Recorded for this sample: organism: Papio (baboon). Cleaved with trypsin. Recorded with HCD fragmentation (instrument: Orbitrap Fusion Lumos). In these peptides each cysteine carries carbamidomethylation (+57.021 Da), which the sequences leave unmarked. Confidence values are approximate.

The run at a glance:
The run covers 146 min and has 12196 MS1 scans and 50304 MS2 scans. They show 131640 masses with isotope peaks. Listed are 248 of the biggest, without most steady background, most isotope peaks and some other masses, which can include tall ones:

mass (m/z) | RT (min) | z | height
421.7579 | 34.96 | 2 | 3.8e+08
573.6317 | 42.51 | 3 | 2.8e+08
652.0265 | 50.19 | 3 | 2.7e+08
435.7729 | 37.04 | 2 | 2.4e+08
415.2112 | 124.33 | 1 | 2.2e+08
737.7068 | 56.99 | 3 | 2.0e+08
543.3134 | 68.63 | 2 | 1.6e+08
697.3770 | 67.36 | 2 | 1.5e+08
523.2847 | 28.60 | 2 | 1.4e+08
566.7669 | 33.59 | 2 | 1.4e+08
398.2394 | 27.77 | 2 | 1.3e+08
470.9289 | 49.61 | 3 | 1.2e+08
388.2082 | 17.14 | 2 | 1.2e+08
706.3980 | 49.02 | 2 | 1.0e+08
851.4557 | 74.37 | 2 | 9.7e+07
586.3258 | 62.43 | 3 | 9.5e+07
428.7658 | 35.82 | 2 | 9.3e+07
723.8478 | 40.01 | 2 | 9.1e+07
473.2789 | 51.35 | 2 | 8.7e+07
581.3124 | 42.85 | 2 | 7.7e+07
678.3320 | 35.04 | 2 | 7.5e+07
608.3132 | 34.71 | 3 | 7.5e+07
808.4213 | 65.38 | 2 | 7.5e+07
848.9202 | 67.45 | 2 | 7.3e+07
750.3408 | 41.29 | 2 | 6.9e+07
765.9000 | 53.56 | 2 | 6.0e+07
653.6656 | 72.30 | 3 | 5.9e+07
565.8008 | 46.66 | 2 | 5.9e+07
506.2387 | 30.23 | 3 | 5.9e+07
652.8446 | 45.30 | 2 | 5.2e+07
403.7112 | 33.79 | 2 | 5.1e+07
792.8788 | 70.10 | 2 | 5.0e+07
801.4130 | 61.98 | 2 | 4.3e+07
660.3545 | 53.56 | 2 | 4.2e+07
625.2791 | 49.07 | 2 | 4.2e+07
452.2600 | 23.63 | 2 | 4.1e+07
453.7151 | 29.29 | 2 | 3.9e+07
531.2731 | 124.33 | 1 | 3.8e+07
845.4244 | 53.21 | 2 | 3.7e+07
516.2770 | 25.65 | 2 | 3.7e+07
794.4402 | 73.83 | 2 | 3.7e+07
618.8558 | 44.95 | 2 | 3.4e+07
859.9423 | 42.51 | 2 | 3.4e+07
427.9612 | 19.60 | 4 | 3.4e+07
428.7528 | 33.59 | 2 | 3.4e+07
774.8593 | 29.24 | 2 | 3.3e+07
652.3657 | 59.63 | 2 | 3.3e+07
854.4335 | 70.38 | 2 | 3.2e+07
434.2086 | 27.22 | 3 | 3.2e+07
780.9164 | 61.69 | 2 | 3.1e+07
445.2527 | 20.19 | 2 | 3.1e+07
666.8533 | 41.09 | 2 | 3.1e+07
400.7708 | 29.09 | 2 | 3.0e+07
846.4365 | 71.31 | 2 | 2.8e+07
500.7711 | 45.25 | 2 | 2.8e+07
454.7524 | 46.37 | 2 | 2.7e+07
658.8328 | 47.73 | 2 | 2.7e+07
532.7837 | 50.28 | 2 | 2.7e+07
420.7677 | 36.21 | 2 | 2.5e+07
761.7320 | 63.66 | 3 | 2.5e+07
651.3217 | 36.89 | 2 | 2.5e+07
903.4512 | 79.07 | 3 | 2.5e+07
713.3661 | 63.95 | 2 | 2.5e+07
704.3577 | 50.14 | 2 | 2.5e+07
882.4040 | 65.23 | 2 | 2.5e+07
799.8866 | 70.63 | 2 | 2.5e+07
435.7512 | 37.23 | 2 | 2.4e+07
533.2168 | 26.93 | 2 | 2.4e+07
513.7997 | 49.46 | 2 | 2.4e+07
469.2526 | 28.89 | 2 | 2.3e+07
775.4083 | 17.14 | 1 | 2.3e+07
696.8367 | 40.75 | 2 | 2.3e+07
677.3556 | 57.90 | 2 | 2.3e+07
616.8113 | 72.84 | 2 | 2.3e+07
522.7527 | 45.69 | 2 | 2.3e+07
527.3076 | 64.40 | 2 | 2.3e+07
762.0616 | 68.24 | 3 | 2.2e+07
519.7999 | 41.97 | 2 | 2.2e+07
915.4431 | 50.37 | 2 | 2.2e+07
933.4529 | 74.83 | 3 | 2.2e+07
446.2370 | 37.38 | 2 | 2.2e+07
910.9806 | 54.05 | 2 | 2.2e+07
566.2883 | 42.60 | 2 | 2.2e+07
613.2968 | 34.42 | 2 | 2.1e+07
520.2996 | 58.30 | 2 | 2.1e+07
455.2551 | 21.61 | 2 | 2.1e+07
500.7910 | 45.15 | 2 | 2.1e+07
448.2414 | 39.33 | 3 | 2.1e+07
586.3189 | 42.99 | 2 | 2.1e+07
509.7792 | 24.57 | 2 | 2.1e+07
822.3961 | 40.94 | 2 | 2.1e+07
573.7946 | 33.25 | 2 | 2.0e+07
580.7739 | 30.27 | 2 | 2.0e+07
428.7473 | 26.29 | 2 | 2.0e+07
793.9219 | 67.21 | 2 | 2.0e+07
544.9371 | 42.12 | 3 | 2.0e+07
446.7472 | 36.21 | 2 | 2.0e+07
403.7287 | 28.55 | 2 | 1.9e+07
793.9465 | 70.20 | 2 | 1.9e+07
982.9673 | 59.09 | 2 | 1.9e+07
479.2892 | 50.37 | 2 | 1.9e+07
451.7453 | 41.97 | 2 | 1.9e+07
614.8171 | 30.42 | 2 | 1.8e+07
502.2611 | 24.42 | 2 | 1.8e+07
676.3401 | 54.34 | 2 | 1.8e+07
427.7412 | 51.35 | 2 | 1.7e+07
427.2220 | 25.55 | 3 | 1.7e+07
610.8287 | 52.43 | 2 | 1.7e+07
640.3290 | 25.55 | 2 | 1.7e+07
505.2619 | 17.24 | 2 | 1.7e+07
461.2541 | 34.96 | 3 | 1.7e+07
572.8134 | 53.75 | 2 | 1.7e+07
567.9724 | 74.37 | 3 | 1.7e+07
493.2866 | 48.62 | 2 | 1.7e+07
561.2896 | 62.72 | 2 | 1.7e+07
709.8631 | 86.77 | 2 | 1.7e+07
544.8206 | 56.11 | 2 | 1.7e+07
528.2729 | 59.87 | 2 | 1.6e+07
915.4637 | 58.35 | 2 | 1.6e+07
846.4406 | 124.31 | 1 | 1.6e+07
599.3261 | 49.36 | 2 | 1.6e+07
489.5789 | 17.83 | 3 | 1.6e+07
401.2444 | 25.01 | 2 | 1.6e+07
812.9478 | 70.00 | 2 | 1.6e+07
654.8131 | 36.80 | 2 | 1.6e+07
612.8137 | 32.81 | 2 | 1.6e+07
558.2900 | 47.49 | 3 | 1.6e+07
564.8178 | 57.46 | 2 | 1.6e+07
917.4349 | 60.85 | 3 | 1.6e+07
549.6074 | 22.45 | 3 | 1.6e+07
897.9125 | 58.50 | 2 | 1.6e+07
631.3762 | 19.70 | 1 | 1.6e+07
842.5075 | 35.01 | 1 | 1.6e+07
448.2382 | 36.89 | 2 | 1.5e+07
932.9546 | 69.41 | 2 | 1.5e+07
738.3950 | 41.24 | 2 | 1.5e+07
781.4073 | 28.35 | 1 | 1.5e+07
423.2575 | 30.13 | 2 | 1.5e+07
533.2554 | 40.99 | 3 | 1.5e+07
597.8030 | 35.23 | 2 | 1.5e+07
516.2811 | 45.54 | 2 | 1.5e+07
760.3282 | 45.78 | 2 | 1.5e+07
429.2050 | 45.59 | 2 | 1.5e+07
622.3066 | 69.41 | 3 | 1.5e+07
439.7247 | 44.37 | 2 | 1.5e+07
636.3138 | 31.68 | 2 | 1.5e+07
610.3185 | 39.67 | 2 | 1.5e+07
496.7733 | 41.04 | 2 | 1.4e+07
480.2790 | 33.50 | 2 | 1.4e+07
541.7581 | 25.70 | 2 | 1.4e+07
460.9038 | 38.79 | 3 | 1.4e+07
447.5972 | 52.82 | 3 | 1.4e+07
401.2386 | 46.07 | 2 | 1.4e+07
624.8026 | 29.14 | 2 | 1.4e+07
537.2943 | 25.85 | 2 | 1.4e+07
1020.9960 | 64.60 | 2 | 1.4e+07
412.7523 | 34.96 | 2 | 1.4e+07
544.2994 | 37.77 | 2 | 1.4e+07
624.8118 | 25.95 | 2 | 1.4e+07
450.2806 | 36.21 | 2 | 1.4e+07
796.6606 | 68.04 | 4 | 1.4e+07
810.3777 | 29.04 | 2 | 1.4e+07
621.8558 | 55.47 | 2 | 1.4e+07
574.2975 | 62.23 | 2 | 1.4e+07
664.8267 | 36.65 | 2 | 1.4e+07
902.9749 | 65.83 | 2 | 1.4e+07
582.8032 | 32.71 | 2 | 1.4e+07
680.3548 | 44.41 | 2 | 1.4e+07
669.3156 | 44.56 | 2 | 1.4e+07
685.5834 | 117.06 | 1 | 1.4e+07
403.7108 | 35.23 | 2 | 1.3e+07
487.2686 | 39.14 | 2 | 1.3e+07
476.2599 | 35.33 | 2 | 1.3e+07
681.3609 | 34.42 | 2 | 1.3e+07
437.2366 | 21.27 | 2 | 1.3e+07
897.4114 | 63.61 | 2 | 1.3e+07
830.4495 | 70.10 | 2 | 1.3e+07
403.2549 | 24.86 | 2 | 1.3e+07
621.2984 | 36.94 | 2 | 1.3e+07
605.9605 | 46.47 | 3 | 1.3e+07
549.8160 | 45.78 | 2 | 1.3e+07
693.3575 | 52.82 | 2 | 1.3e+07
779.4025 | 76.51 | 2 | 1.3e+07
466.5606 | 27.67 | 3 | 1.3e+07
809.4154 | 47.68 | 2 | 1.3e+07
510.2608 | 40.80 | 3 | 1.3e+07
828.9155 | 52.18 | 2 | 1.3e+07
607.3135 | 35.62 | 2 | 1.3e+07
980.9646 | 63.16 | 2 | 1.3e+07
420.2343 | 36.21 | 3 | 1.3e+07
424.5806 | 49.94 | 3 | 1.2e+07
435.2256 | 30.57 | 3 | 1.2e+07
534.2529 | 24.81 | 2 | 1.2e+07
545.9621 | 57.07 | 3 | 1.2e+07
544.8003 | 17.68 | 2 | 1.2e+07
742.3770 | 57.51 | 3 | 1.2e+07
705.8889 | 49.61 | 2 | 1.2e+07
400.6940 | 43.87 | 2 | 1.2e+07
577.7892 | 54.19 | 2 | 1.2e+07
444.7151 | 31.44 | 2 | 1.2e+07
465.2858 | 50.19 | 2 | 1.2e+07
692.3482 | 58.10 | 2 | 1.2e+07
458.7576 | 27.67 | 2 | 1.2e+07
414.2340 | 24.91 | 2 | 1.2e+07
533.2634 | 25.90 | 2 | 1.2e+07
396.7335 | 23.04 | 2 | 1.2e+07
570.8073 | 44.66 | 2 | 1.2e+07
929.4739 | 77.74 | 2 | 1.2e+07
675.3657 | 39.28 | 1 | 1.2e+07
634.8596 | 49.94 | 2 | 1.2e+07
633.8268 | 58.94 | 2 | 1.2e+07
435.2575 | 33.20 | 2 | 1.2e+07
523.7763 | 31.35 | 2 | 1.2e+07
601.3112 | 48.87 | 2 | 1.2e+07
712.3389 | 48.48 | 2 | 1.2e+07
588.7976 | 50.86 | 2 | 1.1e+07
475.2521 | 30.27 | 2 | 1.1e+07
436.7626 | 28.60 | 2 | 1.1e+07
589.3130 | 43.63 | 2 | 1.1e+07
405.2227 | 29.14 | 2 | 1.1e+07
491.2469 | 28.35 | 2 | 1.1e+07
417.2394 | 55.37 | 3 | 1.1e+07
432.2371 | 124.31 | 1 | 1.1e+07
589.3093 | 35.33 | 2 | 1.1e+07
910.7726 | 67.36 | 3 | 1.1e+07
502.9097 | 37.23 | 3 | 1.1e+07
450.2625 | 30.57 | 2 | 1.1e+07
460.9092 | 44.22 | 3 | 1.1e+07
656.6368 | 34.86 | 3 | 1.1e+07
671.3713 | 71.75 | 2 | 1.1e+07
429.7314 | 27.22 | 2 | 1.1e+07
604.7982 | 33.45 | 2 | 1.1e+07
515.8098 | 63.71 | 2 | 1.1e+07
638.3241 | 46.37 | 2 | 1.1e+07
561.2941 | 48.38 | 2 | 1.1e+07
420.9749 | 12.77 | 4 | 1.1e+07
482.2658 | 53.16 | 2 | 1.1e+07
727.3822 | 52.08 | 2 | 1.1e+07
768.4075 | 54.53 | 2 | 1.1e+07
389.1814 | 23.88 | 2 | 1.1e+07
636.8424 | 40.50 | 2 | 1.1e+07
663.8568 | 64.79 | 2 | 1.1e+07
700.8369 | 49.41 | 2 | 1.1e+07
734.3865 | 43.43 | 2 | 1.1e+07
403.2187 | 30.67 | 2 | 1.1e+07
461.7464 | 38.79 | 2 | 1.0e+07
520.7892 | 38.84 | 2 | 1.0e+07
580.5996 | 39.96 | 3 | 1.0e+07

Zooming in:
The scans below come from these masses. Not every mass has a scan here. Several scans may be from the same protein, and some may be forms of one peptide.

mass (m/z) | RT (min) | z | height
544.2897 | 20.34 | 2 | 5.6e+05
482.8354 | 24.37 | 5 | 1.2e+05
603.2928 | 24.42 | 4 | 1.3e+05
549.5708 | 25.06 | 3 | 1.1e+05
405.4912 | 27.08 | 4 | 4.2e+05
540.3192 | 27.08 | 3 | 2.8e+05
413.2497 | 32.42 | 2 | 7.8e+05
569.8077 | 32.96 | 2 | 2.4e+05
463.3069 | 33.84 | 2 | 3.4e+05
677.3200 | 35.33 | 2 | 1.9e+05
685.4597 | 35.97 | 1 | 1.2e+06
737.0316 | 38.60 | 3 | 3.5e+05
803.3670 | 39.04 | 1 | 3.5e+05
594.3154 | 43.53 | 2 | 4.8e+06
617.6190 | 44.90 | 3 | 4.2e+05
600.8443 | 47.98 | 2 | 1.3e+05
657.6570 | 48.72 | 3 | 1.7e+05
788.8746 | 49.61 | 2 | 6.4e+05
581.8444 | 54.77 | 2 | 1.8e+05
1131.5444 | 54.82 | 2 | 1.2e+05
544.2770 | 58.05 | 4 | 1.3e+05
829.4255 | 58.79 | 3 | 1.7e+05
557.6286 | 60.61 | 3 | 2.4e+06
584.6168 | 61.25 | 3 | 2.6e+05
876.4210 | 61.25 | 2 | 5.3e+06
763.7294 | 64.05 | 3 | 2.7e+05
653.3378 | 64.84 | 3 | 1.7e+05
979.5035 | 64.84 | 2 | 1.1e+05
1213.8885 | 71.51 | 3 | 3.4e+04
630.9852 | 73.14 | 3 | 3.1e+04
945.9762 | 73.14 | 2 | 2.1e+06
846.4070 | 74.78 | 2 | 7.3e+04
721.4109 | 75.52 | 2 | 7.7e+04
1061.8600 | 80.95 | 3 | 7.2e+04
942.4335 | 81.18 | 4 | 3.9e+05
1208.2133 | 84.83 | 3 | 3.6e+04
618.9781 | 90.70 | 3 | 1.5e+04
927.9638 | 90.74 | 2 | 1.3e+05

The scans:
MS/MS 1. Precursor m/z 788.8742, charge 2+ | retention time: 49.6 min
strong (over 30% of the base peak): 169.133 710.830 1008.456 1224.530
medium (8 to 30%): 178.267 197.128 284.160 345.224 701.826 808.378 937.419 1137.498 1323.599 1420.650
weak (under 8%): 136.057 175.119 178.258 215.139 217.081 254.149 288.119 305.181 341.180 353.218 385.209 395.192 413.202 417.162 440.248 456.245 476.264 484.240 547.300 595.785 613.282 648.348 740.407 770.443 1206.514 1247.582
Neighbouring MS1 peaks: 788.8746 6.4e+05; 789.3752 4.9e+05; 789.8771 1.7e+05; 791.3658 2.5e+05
Suggested sequence: GVPVSEAECTAMGLR (99%)
Protein: Mitochondrial amidoxime reducing component 2 (MTARC2, A0A096MMN6, Papio anubis)
Marked peaks:
int VP-CO 169.133
y1 175.119
int VP 197.128
int SE 217.081
b3 254.149
int PVS 284.160
int SEA 288.119
y3 345.224
b4 353.218
int PVSE 413.202
int SEAE 417.162
b5 440.248
y4 476.264
int PVSEA 484.240
y5 547.300
int PVSEAE 613.282
y6 648.348
y13-H2O 2+ 701.826
y13 2+ 710.830
y7 808.378
y8 937.419
y9 1008.456
y10 1137.498
y11-H2O 1206.514
y11 1224.530
y12 1323.599
y13 1420.650

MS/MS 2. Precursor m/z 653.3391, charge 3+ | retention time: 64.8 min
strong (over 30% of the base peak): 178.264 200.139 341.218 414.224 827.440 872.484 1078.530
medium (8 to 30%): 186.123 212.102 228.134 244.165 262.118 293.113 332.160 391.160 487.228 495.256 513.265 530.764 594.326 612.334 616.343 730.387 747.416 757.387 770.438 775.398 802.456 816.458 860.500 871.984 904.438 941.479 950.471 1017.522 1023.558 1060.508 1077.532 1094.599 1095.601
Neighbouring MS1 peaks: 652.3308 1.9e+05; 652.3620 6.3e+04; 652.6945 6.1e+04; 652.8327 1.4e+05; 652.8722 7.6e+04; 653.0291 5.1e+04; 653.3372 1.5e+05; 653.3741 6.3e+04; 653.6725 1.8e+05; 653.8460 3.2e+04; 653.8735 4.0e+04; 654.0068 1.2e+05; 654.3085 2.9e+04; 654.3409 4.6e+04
Suggested sequence: SPAGSIVYELNPNFQPPK (99%)
Protein: Asparagine--tRNA ligase, cytoplasmic (NARS1, A0A2I3LUD7, Papio anubis)
Marked peaks:
int NP 212.102
a3 228.134
y2 244.165
int NF 262.118
int YE 293.113
y3 341.218
y7 2+ 414.224
int PNFQ 487.228
b6-H2O 495.256
b6 513.265
b7-H2O 594.326
b7 612.334
y5 616.343
y6 730.387
b8-H2O 757.387
b8 775.398
y7 827.440
b9 904.438
y8 941.479
b10 1017.522
Probable co-eluting peptide: LPAYLTIQMVR (2+, m/z 652.87): y6 747.416, y7 860.500, y8 1023.558, y9 1094.599

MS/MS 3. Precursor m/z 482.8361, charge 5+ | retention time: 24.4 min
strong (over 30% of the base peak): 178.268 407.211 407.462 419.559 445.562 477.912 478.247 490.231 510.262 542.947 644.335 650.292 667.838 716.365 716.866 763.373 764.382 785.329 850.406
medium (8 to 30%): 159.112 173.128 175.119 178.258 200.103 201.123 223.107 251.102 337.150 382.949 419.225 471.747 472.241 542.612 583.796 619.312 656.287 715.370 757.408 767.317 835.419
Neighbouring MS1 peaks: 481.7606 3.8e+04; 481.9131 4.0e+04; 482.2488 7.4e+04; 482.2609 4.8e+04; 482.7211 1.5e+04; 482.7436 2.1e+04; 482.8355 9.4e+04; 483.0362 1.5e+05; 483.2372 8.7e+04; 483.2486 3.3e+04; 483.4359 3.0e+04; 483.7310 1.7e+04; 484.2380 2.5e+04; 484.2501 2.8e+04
Suggested sequence: GPDKEEEPPPPASHGQGWRPGGK (90%)
Protein: Seipin (BSCL2, A0A096MPF1, Papio anubis)
Marked peaks:
y13 3+ 445.562
y9 2+ 471.747
y14 3+ 477.912
y14 3+ isotope 478.247
y15 3+ 510.262
y16 3+ 542.612
y16 3+ isotope 542.947
y11 2+ 583.796
y12 2+ 619.312
b6 656.287
y13 2+ 667.838
y14 2+ 716.365
y14 2+ isotope 716.866
y7 757.408
b7-H2O 767.317
b7 785.329

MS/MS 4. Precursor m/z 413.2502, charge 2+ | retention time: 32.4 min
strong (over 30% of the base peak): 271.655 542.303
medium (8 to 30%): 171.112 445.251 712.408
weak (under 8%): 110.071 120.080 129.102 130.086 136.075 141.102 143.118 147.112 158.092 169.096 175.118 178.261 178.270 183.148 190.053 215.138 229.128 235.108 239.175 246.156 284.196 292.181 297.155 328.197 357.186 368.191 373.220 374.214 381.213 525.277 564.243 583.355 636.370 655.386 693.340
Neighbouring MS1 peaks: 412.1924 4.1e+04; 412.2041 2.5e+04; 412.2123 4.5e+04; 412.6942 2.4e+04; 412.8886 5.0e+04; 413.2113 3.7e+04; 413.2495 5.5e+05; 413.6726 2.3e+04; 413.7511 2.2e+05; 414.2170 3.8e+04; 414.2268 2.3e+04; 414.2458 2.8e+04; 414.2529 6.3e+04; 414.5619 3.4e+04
Suggested sequence: LGLPAQAR (99%)
Protein: Mitochondrial amidoxime reducing component 2 (MTARC2, A0A096MMN6, Papio anubis)
Marked peaks:
int PA-CO 141.102
a2 143.118
y1-NH3 158.092
int PA 169.096
b2 171.112
y1 175.118
y2-NH3 229.128
y2 246.156
y5 2+ 271.655
b3 284.196
int PAQ 297.155
y6 2+ 328.197
y3-NH3 357.186
int PAQA 368.191
y3 374.214
y4 445.251
y5-NH3 525.277
y5 542.303
y6 655.386
y7 712.408

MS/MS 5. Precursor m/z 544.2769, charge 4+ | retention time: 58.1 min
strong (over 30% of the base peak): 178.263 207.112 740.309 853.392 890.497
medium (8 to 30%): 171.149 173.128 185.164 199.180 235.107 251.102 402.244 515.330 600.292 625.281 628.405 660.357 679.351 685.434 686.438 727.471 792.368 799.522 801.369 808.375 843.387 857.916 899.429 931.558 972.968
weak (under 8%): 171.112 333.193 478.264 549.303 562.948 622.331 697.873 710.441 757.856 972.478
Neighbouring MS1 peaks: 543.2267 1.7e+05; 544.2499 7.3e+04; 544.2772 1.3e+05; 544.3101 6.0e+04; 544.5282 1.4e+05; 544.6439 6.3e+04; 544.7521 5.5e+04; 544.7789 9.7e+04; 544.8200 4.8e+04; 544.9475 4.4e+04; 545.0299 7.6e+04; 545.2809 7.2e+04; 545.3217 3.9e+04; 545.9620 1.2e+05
Suggested sequence: TMDRFDDHKGPTISLTQIV (60%); none of these (40%)
Protein: ATPase H+ transporting accessory protein 1 (ATP6AP1, A9CB63, Papio anubis), if the peptide is right
Marked peaks:
b13 2+ 757.856
b14-H2O 2+ 792.368
b14 2+ 801.369
b15 2+ 857.916
b16-H2O 2+ 899.429
b17 2+ 972.478

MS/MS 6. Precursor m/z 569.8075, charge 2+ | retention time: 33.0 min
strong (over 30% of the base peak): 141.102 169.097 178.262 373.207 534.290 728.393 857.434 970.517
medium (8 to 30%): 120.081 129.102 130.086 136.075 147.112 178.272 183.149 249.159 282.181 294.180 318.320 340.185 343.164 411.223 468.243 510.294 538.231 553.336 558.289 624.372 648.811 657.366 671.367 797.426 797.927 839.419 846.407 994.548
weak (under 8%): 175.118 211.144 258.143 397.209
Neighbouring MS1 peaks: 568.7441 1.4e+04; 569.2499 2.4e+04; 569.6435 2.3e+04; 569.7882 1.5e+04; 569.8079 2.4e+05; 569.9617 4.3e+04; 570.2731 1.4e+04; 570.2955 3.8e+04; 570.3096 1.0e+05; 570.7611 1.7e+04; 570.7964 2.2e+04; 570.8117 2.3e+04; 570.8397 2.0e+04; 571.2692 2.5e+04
Suggested sequence: APIEGIGQPEK (99%)
Protein: SPRY domain-containing protein 4 (SPRYD4, A0A096NH13, Papio anubis)
Marked peaks:
y1-H2O 129.102
y1-NH3 130.086
a2 141.102
y1 147.112
b2 169.097
int PI-CO 183.149
int PI 211.144
y2-H2O 258.143
b3 282.181
int PIE 340.185
y3 373.207
int PIEG 397.209
b4 411.223
b5 468.243
int PIEGI 510.294
y10 2+ 534.290
y5 558.289
y6 671.367
y7 728.393
y8-H2O 839.419
y8 857.434
y9 970.517

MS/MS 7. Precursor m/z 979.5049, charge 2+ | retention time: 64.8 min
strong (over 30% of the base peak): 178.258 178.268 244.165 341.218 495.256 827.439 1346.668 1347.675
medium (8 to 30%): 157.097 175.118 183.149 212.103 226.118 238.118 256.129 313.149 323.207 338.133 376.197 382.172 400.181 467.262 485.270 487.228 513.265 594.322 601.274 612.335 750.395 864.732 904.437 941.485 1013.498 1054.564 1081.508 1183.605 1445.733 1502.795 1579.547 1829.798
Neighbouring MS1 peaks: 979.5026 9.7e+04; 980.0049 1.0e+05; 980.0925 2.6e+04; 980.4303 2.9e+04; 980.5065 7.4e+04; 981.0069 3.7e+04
Same neutral mass as scan 2, in a different charge state and at about the same time. The peaks in common include scan 2's b6, b7, b9, y2, y3, y7 and y8.
Suggested sequence: SPAGSIVYELNPNFQPPK (99%)
Protein: Asparagine--tRNA ligase, cytoplasmic (NARS1, A0A2I3LUD7, Papio anubis)
Marked peaks:
a2 157.097
int NP 212.103
int QP 226.118
b3-H2O 238.118
y2 244.165
b3 256.129
b4 313.149
y3-H2O 323.207
y3 341.218
b5-H2O 382.172
b5 400.181
a6 485.270
int PNFQ 487.228
b6-H2O 495.256
b6 513.265
b7-H2O 594.322
b7 612.335
y7 827.439
b9 904.437
y8 941.485
y9 1054.564
y10 1183.605
y11 1346.668
y11 isotope 1347.675
y12 1445.733

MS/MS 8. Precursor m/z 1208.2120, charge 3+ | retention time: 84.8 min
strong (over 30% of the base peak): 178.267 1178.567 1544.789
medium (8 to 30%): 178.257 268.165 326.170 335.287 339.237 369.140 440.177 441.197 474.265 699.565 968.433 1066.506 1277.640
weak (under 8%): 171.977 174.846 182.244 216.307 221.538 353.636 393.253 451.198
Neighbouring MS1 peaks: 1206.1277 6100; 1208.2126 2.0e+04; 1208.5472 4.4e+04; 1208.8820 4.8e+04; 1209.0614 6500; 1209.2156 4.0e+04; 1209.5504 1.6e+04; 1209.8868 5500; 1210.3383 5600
Suggested sequence: [Gln->pyro-Glu]-QEQAPVEDAGPAGANEDDSDVPAVVPLSEYDAVER (60%); none of these (40%)
Protein: A-kinase anchoring protein 12 (AKAP12, A0A2I3LMR5, Papio anubis), if the peptide is right
Marked peaks:
int APV 268.165
int PVE 326.170
b3 369.140
b4 440.177
y7 2+ 441.197
y4 474.265
y8 968.433
y10 1178.567
y11 1277.640
y14 1544.789

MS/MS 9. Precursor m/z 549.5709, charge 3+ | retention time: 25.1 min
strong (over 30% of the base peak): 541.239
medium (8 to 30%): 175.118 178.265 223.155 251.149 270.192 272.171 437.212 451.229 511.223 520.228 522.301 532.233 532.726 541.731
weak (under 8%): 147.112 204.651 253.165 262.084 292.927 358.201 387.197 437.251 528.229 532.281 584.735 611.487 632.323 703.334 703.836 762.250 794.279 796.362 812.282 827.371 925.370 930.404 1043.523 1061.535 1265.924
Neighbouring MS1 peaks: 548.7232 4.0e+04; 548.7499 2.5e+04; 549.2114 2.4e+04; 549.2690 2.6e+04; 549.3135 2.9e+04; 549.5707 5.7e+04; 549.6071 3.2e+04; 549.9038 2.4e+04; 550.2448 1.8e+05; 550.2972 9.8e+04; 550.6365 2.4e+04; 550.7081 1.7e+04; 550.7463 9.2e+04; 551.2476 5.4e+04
Suggested sequence: unidentified

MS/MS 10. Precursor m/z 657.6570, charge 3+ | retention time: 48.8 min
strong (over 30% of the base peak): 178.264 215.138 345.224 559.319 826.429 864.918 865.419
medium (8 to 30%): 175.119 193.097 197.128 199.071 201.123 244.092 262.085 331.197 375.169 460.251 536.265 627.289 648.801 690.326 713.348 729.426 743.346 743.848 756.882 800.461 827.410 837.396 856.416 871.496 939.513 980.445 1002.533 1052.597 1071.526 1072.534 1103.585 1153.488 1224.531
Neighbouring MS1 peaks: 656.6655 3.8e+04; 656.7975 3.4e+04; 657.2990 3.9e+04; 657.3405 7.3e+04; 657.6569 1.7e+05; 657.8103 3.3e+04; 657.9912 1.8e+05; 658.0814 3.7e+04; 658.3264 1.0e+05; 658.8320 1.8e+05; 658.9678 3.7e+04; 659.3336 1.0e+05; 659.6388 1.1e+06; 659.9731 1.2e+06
Suggested sequence: ELSESQGHTMAAAVVDGIR (99%)
Protein: A-kinase anchoring protein 12 (AKAP12, A0A2I3LMR5, Papio anubis)
Marked peaks:
y1 175.119
int LS 201.123
a2 215.138
y3 345.224
y4 460.251
y5 559.319
y7 729.426
y15 2+ 756.882
y8 800.461
y17 2+ 864.918
y17 2+ isotope 865.419
y9 871.496
y10 1002.533
y11 1103.585
b11-H2O 1153.488
b12-H2O 1224.531
Probable co-eluting peptide: TCLLISYTTNK (2+, m/z 657.34): b2 262.085, b3 375.169, y6 713.348, y7 826.429, y8 939.513, y9 1052.597

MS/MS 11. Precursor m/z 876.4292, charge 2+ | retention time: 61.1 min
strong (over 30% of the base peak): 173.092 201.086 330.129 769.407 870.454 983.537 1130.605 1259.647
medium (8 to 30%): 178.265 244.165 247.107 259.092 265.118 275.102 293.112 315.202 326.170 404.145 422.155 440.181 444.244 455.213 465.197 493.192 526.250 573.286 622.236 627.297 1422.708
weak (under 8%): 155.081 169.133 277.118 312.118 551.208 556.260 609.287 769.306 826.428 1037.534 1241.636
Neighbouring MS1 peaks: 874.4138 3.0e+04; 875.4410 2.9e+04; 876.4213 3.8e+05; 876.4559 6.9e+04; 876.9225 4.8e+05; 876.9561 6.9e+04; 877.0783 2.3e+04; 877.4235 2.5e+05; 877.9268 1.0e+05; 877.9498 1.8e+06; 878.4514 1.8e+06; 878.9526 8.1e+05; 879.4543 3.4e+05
Suggested sequence: AEEYEFLTPVEEAPK (90%)
Protein: Rho GDP-dissociation inhibitor 1 (ARHGDIA, A0A2I3MJ86, Papio anubis)
Marked peaks:
a2 173.092
b2 201.086
y2 244.165
int EE 259.092
int EY-CO 265.118
int EY-H2O 275.102
int EF 277.118
int EY 293.112
b3-H2O 312.118
y3 315.202
int PVE 326.170
b3 330.129
int EEY-H2O 404.145
int EEY 422.155
int YEF 440.181
y4 444.244
int PVEE 455.213
a4 465.197
b4 493.192
int PVEEA 526.250
y5-NH3 556.260
y5 573.286
b5 622.236
b6 769.306
y7 769.407
y8 870.454
y9 983.537
y10 1130.605
y11-H2O 1241.636
y11 1259.647
y12 1422.708

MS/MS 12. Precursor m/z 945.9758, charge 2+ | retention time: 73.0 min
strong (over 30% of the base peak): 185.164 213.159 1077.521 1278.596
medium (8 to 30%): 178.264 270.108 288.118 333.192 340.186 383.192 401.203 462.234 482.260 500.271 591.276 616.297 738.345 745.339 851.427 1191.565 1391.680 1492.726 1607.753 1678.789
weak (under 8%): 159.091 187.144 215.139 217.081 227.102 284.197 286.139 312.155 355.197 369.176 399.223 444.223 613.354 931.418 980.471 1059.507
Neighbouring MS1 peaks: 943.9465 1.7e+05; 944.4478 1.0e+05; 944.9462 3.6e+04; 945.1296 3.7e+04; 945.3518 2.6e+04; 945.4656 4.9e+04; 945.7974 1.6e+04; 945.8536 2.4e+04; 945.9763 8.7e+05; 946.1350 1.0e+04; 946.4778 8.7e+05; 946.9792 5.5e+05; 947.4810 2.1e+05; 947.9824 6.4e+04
Suggested sequence: IVADTLSNPELFEEWK (99%)
Protein: Aspartate aminotransferase (GOT1, A0A096P648, Papio anubis)
Marked peaks:
immonium W 159.091
a2 185.164
int TL-CO 187.144
b2 213.159
int TL 215.139
int DT 217.081
int PE 227.102
int ADT-H2O 270.108
b3 284.197
int VAD 286.139
int ADT 288.118
y2 333.192
int PEL 340.186
b4 399.223
int ADTL 401.203
y3-H2O 444.223
y3 462.234
b5-H2O 482.260
b5 500.271
y4 591.276
b6 613.354
int PELFE 616.297
y5 738.345
int PELFEE 745.339
y6 851.427
y7 980.471
y8-H2O 1059.507
y8 1077.521
y9 1191.565
y10 1278.596
y11 1391.680
y12 1492.726
y13 1607.753
y14 1678.789

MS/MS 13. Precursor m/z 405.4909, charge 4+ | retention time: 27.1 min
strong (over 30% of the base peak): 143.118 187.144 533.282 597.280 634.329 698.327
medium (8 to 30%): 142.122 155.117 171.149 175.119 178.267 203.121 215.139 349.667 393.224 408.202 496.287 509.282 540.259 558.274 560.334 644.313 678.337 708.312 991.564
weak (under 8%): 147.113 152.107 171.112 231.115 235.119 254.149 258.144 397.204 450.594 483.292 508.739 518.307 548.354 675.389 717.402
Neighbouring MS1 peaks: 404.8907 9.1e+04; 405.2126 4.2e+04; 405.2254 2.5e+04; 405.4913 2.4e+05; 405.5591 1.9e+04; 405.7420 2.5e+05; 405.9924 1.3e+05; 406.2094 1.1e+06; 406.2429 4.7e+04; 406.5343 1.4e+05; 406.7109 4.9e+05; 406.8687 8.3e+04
Suggested sequence: GLVMVKPGSIKPHQK (90%)
Protein: Elongation factor Tu (TUFM, A0A096NHN3, Papio anubis)
Marked peaks:
a2 143.118
y1 147.113
b2 171.112
y2-NH3 258.144
y12 3+ 450.594
int PGSIK 483.292
y9 2+ 496.287
y4 509.282
y10 2+ 560.334
y12 2+ 675.389
y9 991.564

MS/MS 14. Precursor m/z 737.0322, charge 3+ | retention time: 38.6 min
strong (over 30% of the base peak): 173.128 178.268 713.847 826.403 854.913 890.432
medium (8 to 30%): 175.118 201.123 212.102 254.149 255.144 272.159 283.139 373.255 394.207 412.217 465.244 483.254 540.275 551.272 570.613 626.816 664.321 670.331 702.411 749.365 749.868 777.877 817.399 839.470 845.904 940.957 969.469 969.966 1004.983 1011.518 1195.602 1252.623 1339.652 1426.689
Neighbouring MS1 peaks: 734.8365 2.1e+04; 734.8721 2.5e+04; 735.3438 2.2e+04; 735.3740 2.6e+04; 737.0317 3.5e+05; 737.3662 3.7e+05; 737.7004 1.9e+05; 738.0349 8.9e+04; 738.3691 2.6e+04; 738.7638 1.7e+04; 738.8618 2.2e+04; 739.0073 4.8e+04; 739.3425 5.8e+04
Suggested sequence: SLAGTAGPGASSGPSGDHSELVVR (99%)
Protein: Elongation factor 1-delta (EEF1D, A0A2I3NI67, Papio anubis)
Marked peaks:
a2 173.128
y1 175.118
b2 201.123
int GPG 212.102
b3-H2O 254.149
b3 272.159
int AGPG 283.139
y3 373.255
b5-H2O 412.217
b6-H2O 483.254
b7-H2O 540.275
y12 2+ 626.816
y13 2+ 670.331
y6 702.411
y14 2+ 713.847
y15 2+ 749.365
y15 2+ isotope 749.868
y16 2+ 777.877
y17-H2O 2+ 817.399
y17 2+ 826.403
y7 839.470
y18-H2O 2+ 845.904
y18 2+ 854.913
y19 2+ 890.432
y20 2+ 940.957
y21 2+ 969.469
y21 2+ isotope 969.966
y22 2+ 1004.983
y9 1011.518
y11 1195.602
y12 1252.623
y13 1339.652
y14 1426.689

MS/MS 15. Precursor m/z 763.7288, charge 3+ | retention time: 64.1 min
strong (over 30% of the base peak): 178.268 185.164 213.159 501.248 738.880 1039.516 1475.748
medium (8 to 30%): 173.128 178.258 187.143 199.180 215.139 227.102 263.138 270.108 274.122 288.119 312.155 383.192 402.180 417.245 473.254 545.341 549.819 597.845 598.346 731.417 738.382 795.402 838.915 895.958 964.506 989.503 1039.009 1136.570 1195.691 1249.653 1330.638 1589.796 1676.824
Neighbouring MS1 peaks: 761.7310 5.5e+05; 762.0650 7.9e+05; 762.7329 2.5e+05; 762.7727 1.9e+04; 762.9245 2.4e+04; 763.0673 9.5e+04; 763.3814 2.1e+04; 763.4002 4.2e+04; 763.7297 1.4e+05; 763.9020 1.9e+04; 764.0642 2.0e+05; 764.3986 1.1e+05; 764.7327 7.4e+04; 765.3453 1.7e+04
Relative to scan 12, this peptide measures about 398.23 Da heavier. Shared peaks include scan 12's b2. Moved by the same mass: scan 12's y2 to 731.417 (y6 here), y4 to 989.503 (y8 here), y5 to 1136.570 (y9 here), y6 to 1249.653 (y10 here), y8 to 1475.748 (y12 here).
Suggested sequence: IVADTLSNPELFEEWKGNVK (99%)
Protein: Aspartate aminotransferase (GOT1, A0A096P648, Papio anubis)
Marked peaks:
a2 185.164
int TL-CO 187.143
b2 213.159
int TL 215.139
int PE 227.102
int ADT-H2O 270.108
int ADT 288.119
y4 417.245
int EWKG 501.248
y5 545.341
y6 731.417
y12 2+ 738.382
y12 2+ isotope 738.880
y13 2+ 795.402
y14 2+ 838.915
y8 989.503
y18 2+ 1039.009
y18 2+ isotope 1039.516
y9 1136.570
y10 1249.653
y12 1475.748
y13 1589.796
y14 1676.824

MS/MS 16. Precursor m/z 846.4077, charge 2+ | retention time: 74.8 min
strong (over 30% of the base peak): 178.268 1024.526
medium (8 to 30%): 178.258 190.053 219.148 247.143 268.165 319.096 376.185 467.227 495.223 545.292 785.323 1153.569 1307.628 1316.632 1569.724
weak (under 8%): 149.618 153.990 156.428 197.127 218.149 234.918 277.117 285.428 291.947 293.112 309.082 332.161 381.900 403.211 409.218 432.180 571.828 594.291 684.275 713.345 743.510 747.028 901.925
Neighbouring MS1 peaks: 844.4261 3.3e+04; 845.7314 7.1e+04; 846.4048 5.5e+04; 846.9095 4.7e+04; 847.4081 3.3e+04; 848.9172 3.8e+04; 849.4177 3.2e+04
Suggested sequence: VFEYEPTIFYPMR (99%)
Protein: YjeF N-terminal domain-containing protein 3 (YJEFN3, A0A2I3MDI3, Papio anubis)
Marked peaks:
a2 219.148
b2 247.143
b3 376.185
y3 403.211
y5 713.345
y8 1024.526
y9 1153.569
y10 1316.632

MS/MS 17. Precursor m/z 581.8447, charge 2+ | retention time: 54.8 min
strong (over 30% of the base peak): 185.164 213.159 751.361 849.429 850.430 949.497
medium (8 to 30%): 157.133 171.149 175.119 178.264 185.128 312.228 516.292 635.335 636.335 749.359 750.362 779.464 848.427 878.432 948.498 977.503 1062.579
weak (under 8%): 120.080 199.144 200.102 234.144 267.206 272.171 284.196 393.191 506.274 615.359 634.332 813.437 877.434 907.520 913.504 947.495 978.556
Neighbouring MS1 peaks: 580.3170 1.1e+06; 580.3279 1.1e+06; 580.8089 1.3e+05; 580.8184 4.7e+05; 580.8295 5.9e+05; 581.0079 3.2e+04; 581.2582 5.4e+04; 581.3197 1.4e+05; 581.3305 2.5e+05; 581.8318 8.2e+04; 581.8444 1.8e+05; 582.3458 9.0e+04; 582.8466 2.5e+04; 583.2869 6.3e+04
Suggested sequence: ALAQYLVAVSK (90%)
Protein: Huntingtin (HTT, A0A096ML42, Papio anubis)
Marked peaks:
a2 157.133
b2 185.128
y2 234.144
y7 779.464
y8 907.520
y9 978.556
Probable co-eluting peptide: VLVVDQLSMR (2+, m/z 580.33): y1 175.119, b2 213.159, b3 312.228, y3 393.191, y4 506.274, y5 634.332, y6 749.359, y7 848.427, y8 947.495

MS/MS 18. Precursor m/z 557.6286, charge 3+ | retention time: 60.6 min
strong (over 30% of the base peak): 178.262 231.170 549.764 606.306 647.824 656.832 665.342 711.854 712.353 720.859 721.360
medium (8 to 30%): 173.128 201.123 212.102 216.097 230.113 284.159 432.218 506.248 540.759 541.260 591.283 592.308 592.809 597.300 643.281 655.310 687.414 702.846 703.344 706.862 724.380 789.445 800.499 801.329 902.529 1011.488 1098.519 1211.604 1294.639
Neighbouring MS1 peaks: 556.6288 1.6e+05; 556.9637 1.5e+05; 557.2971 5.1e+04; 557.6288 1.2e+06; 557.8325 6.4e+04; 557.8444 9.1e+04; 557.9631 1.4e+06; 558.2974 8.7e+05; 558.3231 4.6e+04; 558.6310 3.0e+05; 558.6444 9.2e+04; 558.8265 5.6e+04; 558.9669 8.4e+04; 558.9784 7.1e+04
Suggested sequence: FDDHKGPTISLTQIV (90%)
Protein: ATPase H+ transporting accessory protein 1 (ATP6AP1, A9CB63, Papio anubis)
Marked peaks:
int IS-CO 173.128
int IS 201.123
int TQ-H2O 212.102
int TQ 230.113
y2 231.170
b9 2+ 506.248
b10-H2O 2+ 540.759
b10-H2O 2+ isotope 541.260
b10 2+ 549.764
b11-H2O 2+ 597.300
b11 2+ 606.306
b5 643.281
b12-H2O 2+ 647.824
b12 2+ 656.832
b13-H2O 2+ 711.854
b13-H2O 2+ isotope 712.353
b13 2+ 720.859
b13 2+ isotope 721.360
b9 1011.488
b10 1098.519
b11 1211.604
b12-H2O 1294.639

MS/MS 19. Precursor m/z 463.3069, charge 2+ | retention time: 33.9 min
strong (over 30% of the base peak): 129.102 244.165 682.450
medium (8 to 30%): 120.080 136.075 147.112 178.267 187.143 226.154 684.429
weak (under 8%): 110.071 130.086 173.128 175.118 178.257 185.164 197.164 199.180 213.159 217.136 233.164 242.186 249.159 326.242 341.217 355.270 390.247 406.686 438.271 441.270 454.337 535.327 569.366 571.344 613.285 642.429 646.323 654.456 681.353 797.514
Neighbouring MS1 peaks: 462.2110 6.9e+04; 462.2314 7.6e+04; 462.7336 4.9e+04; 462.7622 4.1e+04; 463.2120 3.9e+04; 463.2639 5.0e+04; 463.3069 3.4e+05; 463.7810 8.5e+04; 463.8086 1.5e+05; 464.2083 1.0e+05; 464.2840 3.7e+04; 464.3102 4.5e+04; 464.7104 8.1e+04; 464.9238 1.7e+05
Suggested sequence: KLIVLDPK (99%)
Protein: Calcium/calmodulin-dependent protein kinase type IV (CAMK4, A0A096N9Y8, Papio anubis)
Marked peaks:
y1-H2O 129.102
y1-NH3 130.086
y1 147.112
int IV-CO 185.164
int IV 213.159
y2-H2O 226.154
b2 242.186
y2 244.165
int LIV 326.242
b3 355.270
int IVLD 441.270
b4 454.337
y5 571.344
a6 654.456
b6 682.450
y6 684.429
y7 797.514

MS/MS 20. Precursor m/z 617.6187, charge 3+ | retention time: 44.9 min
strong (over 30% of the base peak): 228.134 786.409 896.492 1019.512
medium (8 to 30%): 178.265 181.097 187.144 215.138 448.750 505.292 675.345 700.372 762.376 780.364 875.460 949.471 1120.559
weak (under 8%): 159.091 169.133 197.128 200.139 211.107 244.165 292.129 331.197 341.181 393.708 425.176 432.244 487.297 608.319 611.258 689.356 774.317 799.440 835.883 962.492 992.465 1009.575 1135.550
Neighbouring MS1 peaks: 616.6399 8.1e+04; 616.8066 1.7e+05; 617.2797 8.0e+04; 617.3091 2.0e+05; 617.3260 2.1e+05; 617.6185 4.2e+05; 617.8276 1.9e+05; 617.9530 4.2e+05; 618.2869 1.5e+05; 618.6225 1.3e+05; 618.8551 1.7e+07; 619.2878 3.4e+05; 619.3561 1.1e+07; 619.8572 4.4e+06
Suggested sequence: YQTADHWYPSDLQAR (90%)
Protein: glutathione transferase (A0A2I3MAK1, Papio anubis)
Marked peaks:
immonium W 159.091
b2 292.129
y7 2+ 393.708
int TADH 425.176
y4 487.297
y6 689.356
y13 2+ 780.364
y7 786.409
y14-NH3 2+ 835.883
y8 949.471
y9 1135.550
Probable co-eluting peptide: LTGSLSGWTSPK (2+, m/z 617.33): b2 215.138, y2 244.165, y3 331.197, y4 432.244, y6 675.345, y7 762.376, y8 875.460, y9 962.492, y10 1019.512, y11 1120.559

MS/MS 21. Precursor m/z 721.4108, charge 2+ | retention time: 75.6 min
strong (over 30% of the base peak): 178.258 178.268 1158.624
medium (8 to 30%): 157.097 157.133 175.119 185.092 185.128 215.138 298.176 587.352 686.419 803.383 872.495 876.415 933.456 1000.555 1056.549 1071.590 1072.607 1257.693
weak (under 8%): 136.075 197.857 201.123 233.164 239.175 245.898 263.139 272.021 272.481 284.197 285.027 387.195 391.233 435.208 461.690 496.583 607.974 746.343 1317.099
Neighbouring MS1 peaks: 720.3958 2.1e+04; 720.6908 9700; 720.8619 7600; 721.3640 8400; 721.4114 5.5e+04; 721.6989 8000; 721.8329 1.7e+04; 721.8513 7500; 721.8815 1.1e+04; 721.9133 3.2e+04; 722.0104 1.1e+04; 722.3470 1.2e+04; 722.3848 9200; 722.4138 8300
Suggested sequence: ALVSAQWVVEALR (99%)
Protein: Sulfurtransferase (MPST, A0A096NJU6, Papio anubis)
Marked peaks:
a2 157.133
y1 175.119
b2 185.128
b3 284.197
y5 587.352
y6 686.419
y7 872.495
y8 1000.555
y9 1071.590
y10 1158.624
y11 1257.693

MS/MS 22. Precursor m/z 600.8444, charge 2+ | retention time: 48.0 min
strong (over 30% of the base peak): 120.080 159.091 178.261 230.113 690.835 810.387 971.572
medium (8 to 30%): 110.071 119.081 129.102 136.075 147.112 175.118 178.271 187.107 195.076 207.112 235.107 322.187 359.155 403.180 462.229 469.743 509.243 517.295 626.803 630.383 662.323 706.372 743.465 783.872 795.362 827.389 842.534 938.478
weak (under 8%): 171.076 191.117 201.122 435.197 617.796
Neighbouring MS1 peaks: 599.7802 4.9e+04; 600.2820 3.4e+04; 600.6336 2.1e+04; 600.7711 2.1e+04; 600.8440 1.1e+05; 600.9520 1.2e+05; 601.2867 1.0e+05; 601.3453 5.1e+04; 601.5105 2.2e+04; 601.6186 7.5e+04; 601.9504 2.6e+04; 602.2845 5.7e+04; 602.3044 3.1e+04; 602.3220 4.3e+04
Suggested sequence: TQEVLLAVAEK (99%)
Protein: A-kinase anchoring protein 12 (AKAP12, A0A2I3LMR5, Papio anubis)
Marked peaks:
y1-H2O 129.102
y1 147.112
b2 230.113
b3 359.155
y5 517.295
y6 630.383
y7 743.465
y8 842.534
y9 971.572

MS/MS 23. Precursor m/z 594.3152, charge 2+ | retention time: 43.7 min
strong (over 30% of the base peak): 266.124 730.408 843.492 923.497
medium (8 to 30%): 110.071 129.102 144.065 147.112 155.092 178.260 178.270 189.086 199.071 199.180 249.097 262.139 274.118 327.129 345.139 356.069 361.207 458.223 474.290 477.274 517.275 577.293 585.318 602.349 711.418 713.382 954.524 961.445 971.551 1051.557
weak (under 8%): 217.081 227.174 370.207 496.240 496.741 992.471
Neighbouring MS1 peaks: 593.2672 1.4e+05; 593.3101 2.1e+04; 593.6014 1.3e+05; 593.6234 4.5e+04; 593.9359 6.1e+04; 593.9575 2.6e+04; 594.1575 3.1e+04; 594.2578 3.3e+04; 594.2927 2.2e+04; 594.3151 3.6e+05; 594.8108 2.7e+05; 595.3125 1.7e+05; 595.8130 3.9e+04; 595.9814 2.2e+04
Suggested sequence: DTQLQQIVDK (99%)
Protein: Protein phosphatase 3 regulatory subunit B, alpha (PPP3R1, A0A2I3LGY3, Papio anubis)
Marked peaks:
y1-H2O 129.102
y1 147.112
a2 189.086
b2-H2O 199.071
b2 217.081
y2 262.139
b3-H2O 327.129
b3 345.139
y3 361.207
int QLQ 370.207
b4 458.223
y4 474.290
y8-H2O 2+ 477.274
y5 602.349
y6-NH3 713.382
y6 730.408
y7 843.492
y8-NH3 954.524
y8 971.551

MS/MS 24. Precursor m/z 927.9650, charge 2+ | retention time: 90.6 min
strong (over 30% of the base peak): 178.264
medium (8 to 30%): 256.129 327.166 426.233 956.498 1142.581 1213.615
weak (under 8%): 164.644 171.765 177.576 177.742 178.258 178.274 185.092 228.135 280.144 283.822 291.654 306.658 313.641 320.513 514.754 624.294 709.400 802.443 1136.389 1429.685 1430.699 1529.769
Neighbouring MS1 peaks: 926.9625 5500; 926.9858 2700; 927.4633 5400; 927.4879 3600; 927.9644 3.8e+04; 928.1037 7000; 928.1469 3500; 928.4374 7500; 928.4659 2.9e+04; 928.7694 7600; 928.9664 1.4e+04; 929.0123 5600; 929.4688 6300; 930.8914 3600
Suggested sequence: [Acetyl]-AAAAVSEAWPELELAER (90%)
Protein: Leucine rich repeat containing 47 (LRRC47, A0A096N6G3, Papio anubis)
Marked peaks:
b2 185.092
a3 228.135
b3 256.129
b4 327.166
b5 426.233
b7-H2O 624.294
y8 956.498
y9 1142.581
y10 1213.615
y12 1429.685
y12 isotope 1430.699

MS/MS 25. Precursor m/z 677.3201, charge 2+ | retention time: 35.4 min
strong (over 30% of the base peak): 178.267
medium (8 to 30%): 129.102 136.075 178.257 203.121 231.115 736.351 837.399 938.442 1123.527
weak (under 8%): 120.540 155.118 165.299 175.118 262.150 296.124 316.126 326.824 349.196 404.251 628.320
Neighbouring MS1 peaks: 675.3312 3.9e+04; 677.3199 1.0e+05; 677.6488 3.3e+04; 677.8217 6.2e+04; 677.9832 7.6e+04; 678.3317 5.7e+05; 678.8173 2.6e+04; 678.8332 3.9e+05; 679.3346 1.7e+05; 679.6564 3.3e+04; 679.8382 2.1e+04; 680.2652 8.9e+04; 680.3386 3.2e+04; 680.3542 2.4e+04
Suggested sequence: VMGQTTPESFEK (90%)
Protein: A-kinase anchoring protein 12 (AKAP12, A0A2I3LMR5, Papio anubis)
Marked peaks:
y1-H2O 129.102
a2 203.121
b2 231.115
y6 736.351
y7 837.399
y8 938.442
y10 1123.527

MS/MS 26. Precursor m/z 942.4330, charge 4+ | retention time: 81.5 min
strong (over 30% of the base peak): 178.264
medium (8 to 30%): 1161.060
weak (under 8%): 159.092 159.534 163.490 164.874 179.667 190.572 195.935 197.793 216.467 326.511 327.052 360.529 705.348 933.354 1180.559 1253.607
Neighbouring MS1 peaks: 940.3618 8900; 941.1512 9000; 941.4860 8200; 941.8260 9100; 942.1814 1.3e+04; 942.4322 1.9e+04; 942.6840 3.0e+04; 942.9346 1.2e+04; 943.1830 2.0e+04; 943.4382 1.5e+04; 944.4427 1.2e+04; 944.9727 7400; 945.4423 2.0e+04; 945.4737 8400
Suggested sequence: unassigned

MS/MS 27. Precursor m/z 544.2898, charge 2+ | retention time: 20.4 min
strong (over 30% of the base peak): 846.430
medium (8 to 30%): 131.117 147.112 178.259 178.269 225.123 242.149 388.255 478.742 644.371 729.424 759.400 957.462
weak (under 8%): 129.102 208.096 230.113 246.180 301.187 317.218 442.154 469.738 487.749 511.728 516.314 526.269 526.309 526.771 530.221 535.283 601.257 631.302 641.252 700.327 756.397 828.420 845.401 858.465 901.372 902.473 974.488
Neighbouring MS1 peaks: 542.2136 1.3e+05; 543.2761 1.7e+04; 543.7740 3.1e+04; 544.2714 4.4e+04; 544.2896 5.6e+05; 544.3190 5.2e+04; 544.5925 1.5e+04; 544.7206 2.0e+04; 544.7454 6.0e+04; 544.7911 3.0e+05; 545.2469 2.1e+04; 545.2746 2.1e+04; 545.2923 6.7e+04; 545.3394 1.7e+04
Suggested sequence: IQSDGAQAAVK (99%)
Protein: Calcium/calmodulin-dependent protein kinase type IV (CAMK4, A0A096N9Y8, Papio anubis)
Marked peaks:
y1-H2O 129.102
y1 147.112
b2-NH3 225.123
b2 242.149
y2 246.180
a3 301.187
y3 317.218
y4 388.255
y10-H2O 2+ 478.742
y10 2+ 487.749
y5 516.314
precursor-H2O 2+ 535.283
y7 644.371
b7 700.327
y8 759.400
y9-H2O 828.420
y9 846.430
y10-NH3 957.462
y10 974.488

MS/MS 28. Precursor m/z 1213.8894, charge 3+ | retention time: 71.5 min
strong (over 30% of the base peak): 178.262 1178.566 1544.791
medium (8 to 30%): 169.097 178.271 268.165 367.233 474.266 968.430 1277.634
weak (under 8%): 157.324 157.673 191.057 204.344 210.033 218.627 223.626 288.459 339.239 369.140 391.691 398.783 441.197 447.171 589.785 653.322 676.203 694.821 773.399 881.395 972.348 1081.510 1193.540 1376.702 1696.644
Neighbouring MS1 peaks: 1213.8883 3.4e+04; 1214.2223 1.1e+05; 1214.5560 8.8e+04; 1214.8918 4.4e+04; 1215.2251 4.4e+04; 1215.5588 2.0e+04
Suggested sequence: QEQAPVEDAGPAGANEDDSDVPAVVPLSEYDAVER (90%)
Protein: A-kinase anchoring protein 12 (AKAP12, A0A2I3LMR5, Papio anubis)
Marked peaks:
int AP 169.097
int APV 268.165
int VPAV 367.233
b3-NH3 369.140
y7 2+ 441.197
y4 474.266
y10 2+ 589.785
b6 653.322
y7 881.395
b9 968.430
y9 1081.510
y10 1178.566
b12 1193.540
y11 1277.634
y12 1376.702
y14 1544.791

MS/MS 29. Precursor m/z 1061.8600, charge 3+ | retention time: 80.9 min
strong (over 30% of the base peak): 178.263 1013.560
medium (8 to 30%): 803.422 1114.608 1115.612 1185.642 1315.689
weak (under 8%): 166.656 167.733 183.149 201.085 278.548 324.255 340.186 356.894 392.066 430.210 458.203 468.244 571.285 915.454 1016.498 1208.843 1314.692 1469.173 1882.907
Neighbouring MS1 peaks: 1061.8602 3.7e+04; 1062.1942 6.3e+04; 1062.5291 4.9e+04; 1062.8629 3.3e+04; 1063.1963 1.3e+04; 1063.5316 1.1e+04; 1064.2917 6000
Suggested sequence: SPSWISASVTEPLEQGEAEATPLTGEVLER (90%)
Protein: A-kinase anchoring protein 12 (AKAP12, A0A2I3LMR5, Papio anubis)
Marked peaks:
int EA 201.085
int EPL 340.186
a4 430.210
b4 458.203
int PLEQ 468.244
b5 571.285
y7 803.422
b9 915.454
y9 1013.560
b10 1016.498
y10 1114.608
y10 isotope 1115.612
y11 1185.642
y12 1314.692
y12 isotope 1315.689

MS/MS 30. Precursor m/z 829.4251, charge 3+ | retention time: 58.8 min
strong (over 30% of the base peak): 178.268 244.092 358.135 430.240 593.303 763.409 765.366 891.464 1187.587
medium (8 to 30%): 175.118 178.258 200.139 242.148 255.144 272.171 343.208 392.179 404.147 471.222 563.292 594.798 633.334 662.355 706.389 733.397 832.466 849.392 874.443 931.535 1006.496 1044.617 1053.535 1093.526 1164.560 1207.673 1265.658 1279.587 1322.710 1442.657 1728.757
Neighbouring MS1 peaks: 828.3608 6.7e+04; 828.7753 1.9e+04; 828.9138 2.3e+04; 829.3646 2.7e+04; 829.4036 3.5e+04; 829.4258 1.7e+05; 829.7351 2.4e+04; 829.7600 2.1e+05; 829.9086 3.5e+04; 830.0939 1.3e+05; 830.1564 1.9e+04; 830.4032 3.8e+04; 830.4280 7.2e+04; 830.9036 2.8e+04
Suggested sequence: LGVGPATHVVIYDASDQGLYSAPR (99%)
Protein: Sulfurtransferase (MPST, A0A096NJU6, Papio anubis)
Marked peaks:
y1 175.118
int DQ 244.092
y2-NH3 255.144
y2 272.171
y3 343.208
int IYD 392.179
y4 430.240
y5 593.303
y6 706.389
b8 733.397
y7 763.409
b9 832.466
y8-NH3 874.443
y8 891.464
b10 931.535
y9 1006.496
b11 1044.617
y10 1093.526
y11 1164.560
b12 1207.673
y12 1279.587
b13 1322.710
y13 1442.657

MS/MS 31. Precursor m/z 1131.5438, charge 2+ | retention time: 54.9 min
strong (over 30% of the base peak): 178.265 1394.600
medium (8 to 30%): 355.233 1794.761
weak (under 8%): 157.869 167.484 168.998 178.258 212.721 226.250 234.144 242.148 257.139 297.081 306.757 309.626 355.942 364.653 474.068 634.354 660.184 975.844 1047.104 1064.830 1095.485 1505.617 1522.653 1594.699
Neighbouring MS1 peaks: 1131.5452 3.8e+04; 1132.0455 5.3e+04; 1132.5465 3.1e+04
Suggested sequence: GALILSNAQPSDTMVTQCEAR (90%)
Protein: Neural cell adhesion molecule L1 (L1CAM, A9CB47, Papio anubis)
Marked peaks:
b3 242.148
b4 355.233
y9 1095.485
y12 1394.600
y13-NH3 1505.617
y13 1522.653
y16 1794.761

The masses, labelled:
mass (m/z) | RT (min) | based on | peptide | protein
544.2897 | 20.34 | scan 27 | IQSDGAQAAVK | CAMK4
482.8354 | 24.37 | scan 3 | GPDKEEEPPPPASHGQGWRPGGK | BSCL2
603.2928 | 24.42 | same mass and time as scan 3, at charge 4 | GPDKEEEPPPPASHGQGWRPGGK | BSCL2
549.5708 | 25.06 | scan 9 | unlabelled | -
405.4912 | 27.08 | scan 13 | GLVMVKPGSIKPHQK | TUFM
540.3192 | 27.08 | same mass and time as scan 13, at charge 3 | GLVMVKPGSIKPHQK | TUFM
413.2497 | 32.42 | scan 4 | LGLPAQAR | MTARC2
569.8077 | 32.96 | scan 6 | APIEGIGQPEK | SPRYD4
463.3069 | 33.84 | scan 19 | KLIVLDPK | CAMK4
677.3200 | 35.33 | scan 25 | VMGQTTPESFEK | AKAP12
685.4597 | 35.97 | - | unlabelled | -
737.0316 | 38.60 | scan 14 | SLAGTAGPGASSGPSGDHSELVVR | EEF1D
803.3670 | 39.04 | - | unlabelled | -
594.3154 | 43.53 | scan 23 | DTQLQQIVDK | PPP3R1
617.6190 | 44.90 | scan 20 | YQTADHWYPSDLQAR | glutathione transferase (A0A2I3MAK1)
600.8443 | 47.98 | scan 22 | TQEVLLAVAEK | AKAP12
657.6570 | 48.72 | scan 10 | ELSESQGHTMAAAVVDGIR | AKAP12
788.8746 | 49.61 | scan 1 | GVPVSEAECTAMGLR | MTARC2
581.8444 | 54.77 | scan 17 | ALAQYLVAVSK | HTT
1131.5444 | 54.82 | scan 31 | GALILSNAQPSDTMVTQCEAR | L1CAM
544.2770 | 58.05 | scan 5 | TMDRFDDHKGPTISLTQIV (uncertain) | ATP6AP1, if the peptide is right
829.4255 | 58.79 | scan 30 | LGVGPATHVVIYDASDQGLYSAPR | MPST
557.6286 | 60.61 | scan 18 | FDDHKGPTISLTQIV | ATP6AP1
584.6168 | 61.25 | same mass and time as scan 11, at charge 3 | AEEYEFLTPVEEAPK | ARHGDIA
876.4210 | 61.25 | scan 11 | AEEYEFLTPVEEAPK | ARHGDIA
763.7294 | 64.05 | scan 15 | IVADTLSNPELFEEWKGNVK | GOT1
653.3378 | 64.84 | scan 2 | SPAGSIVYELNPNFQPPK | NARS1
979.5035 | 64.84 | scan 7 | SPAGSIVYELNPNFQPPK | NARS1
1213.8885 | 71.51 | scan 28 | QEQAPVEDAGPAGANEDDSDVPAVVPLSEYDAVER | AKAP12
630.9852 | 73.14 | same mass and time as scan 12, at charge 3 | IVADTLSNPELFEEWK | GOT1
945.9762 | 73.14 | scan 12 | IVADTLSNPELFEEWK | GOT1
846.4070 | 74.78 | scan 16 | VFEYEPTIFYPMR | YJEFN3
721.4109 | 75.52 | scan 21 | ALVSAQWVVEALR | MPST
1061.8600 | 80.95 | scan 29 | SPSWISASVTEPLEQGEAEATPLTGEVLER | AKAP12
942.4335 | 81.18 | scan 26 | unlabelled | -
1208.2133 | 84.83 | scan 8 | [Gln->pyro-Glu]-QEQAPVEDAGPAGANEDDSDVPAVVPLSEYDAVER (uncertain) | AKAP12, if the peptide is right
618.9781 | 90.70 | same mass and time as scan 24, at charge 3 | [Acetyl]-AAAAVSEAWPELELAER | LRRC47
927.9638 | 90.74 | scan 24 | [Acetyl]-AAAAVSEAWPELELAER | LRRC47

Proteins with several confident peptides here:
- Scans 1 and 4: 2 peptides of Mitochondrial amidoxime reducing component 2 (MTARC2, A0A096MMN6, Papio anubis). These scans cover residues 12-19 and 70-84 of its 335 residues.
- Scans 10, 22, 25, 28 and 29: 5 peptides of A-kinase anchoring protein 12 (AKAP12, A0A2I3LMR5, Papio anubis). These scans cover residues 718-752, 778-796, 805-834, 934-944 and 1006-1017 of its 1678 residues. Scan 8 may belong here too.
- Scans 12 and 15: 2 peptides of Aspartate aminotransferase (GOT1, A0A096P648, Papio anubis). These scans cover residues 306-325 of its 413 residues.
- Scans 19 and 27: 2 peptides of Calcium/calmodulin-dependent protein kinase type IV (CAMK4, A0A096N9Y8, Papio anubis). These scans cover residues 420-427 and 519-529 of its 614 residues.
- Scans 21 and 30: 2 peptides of Sulfurtransferase (MPST, A0A096NJU6, Papio anubis). These scans cover residues 29-41 and 109-132 of its 317 residues.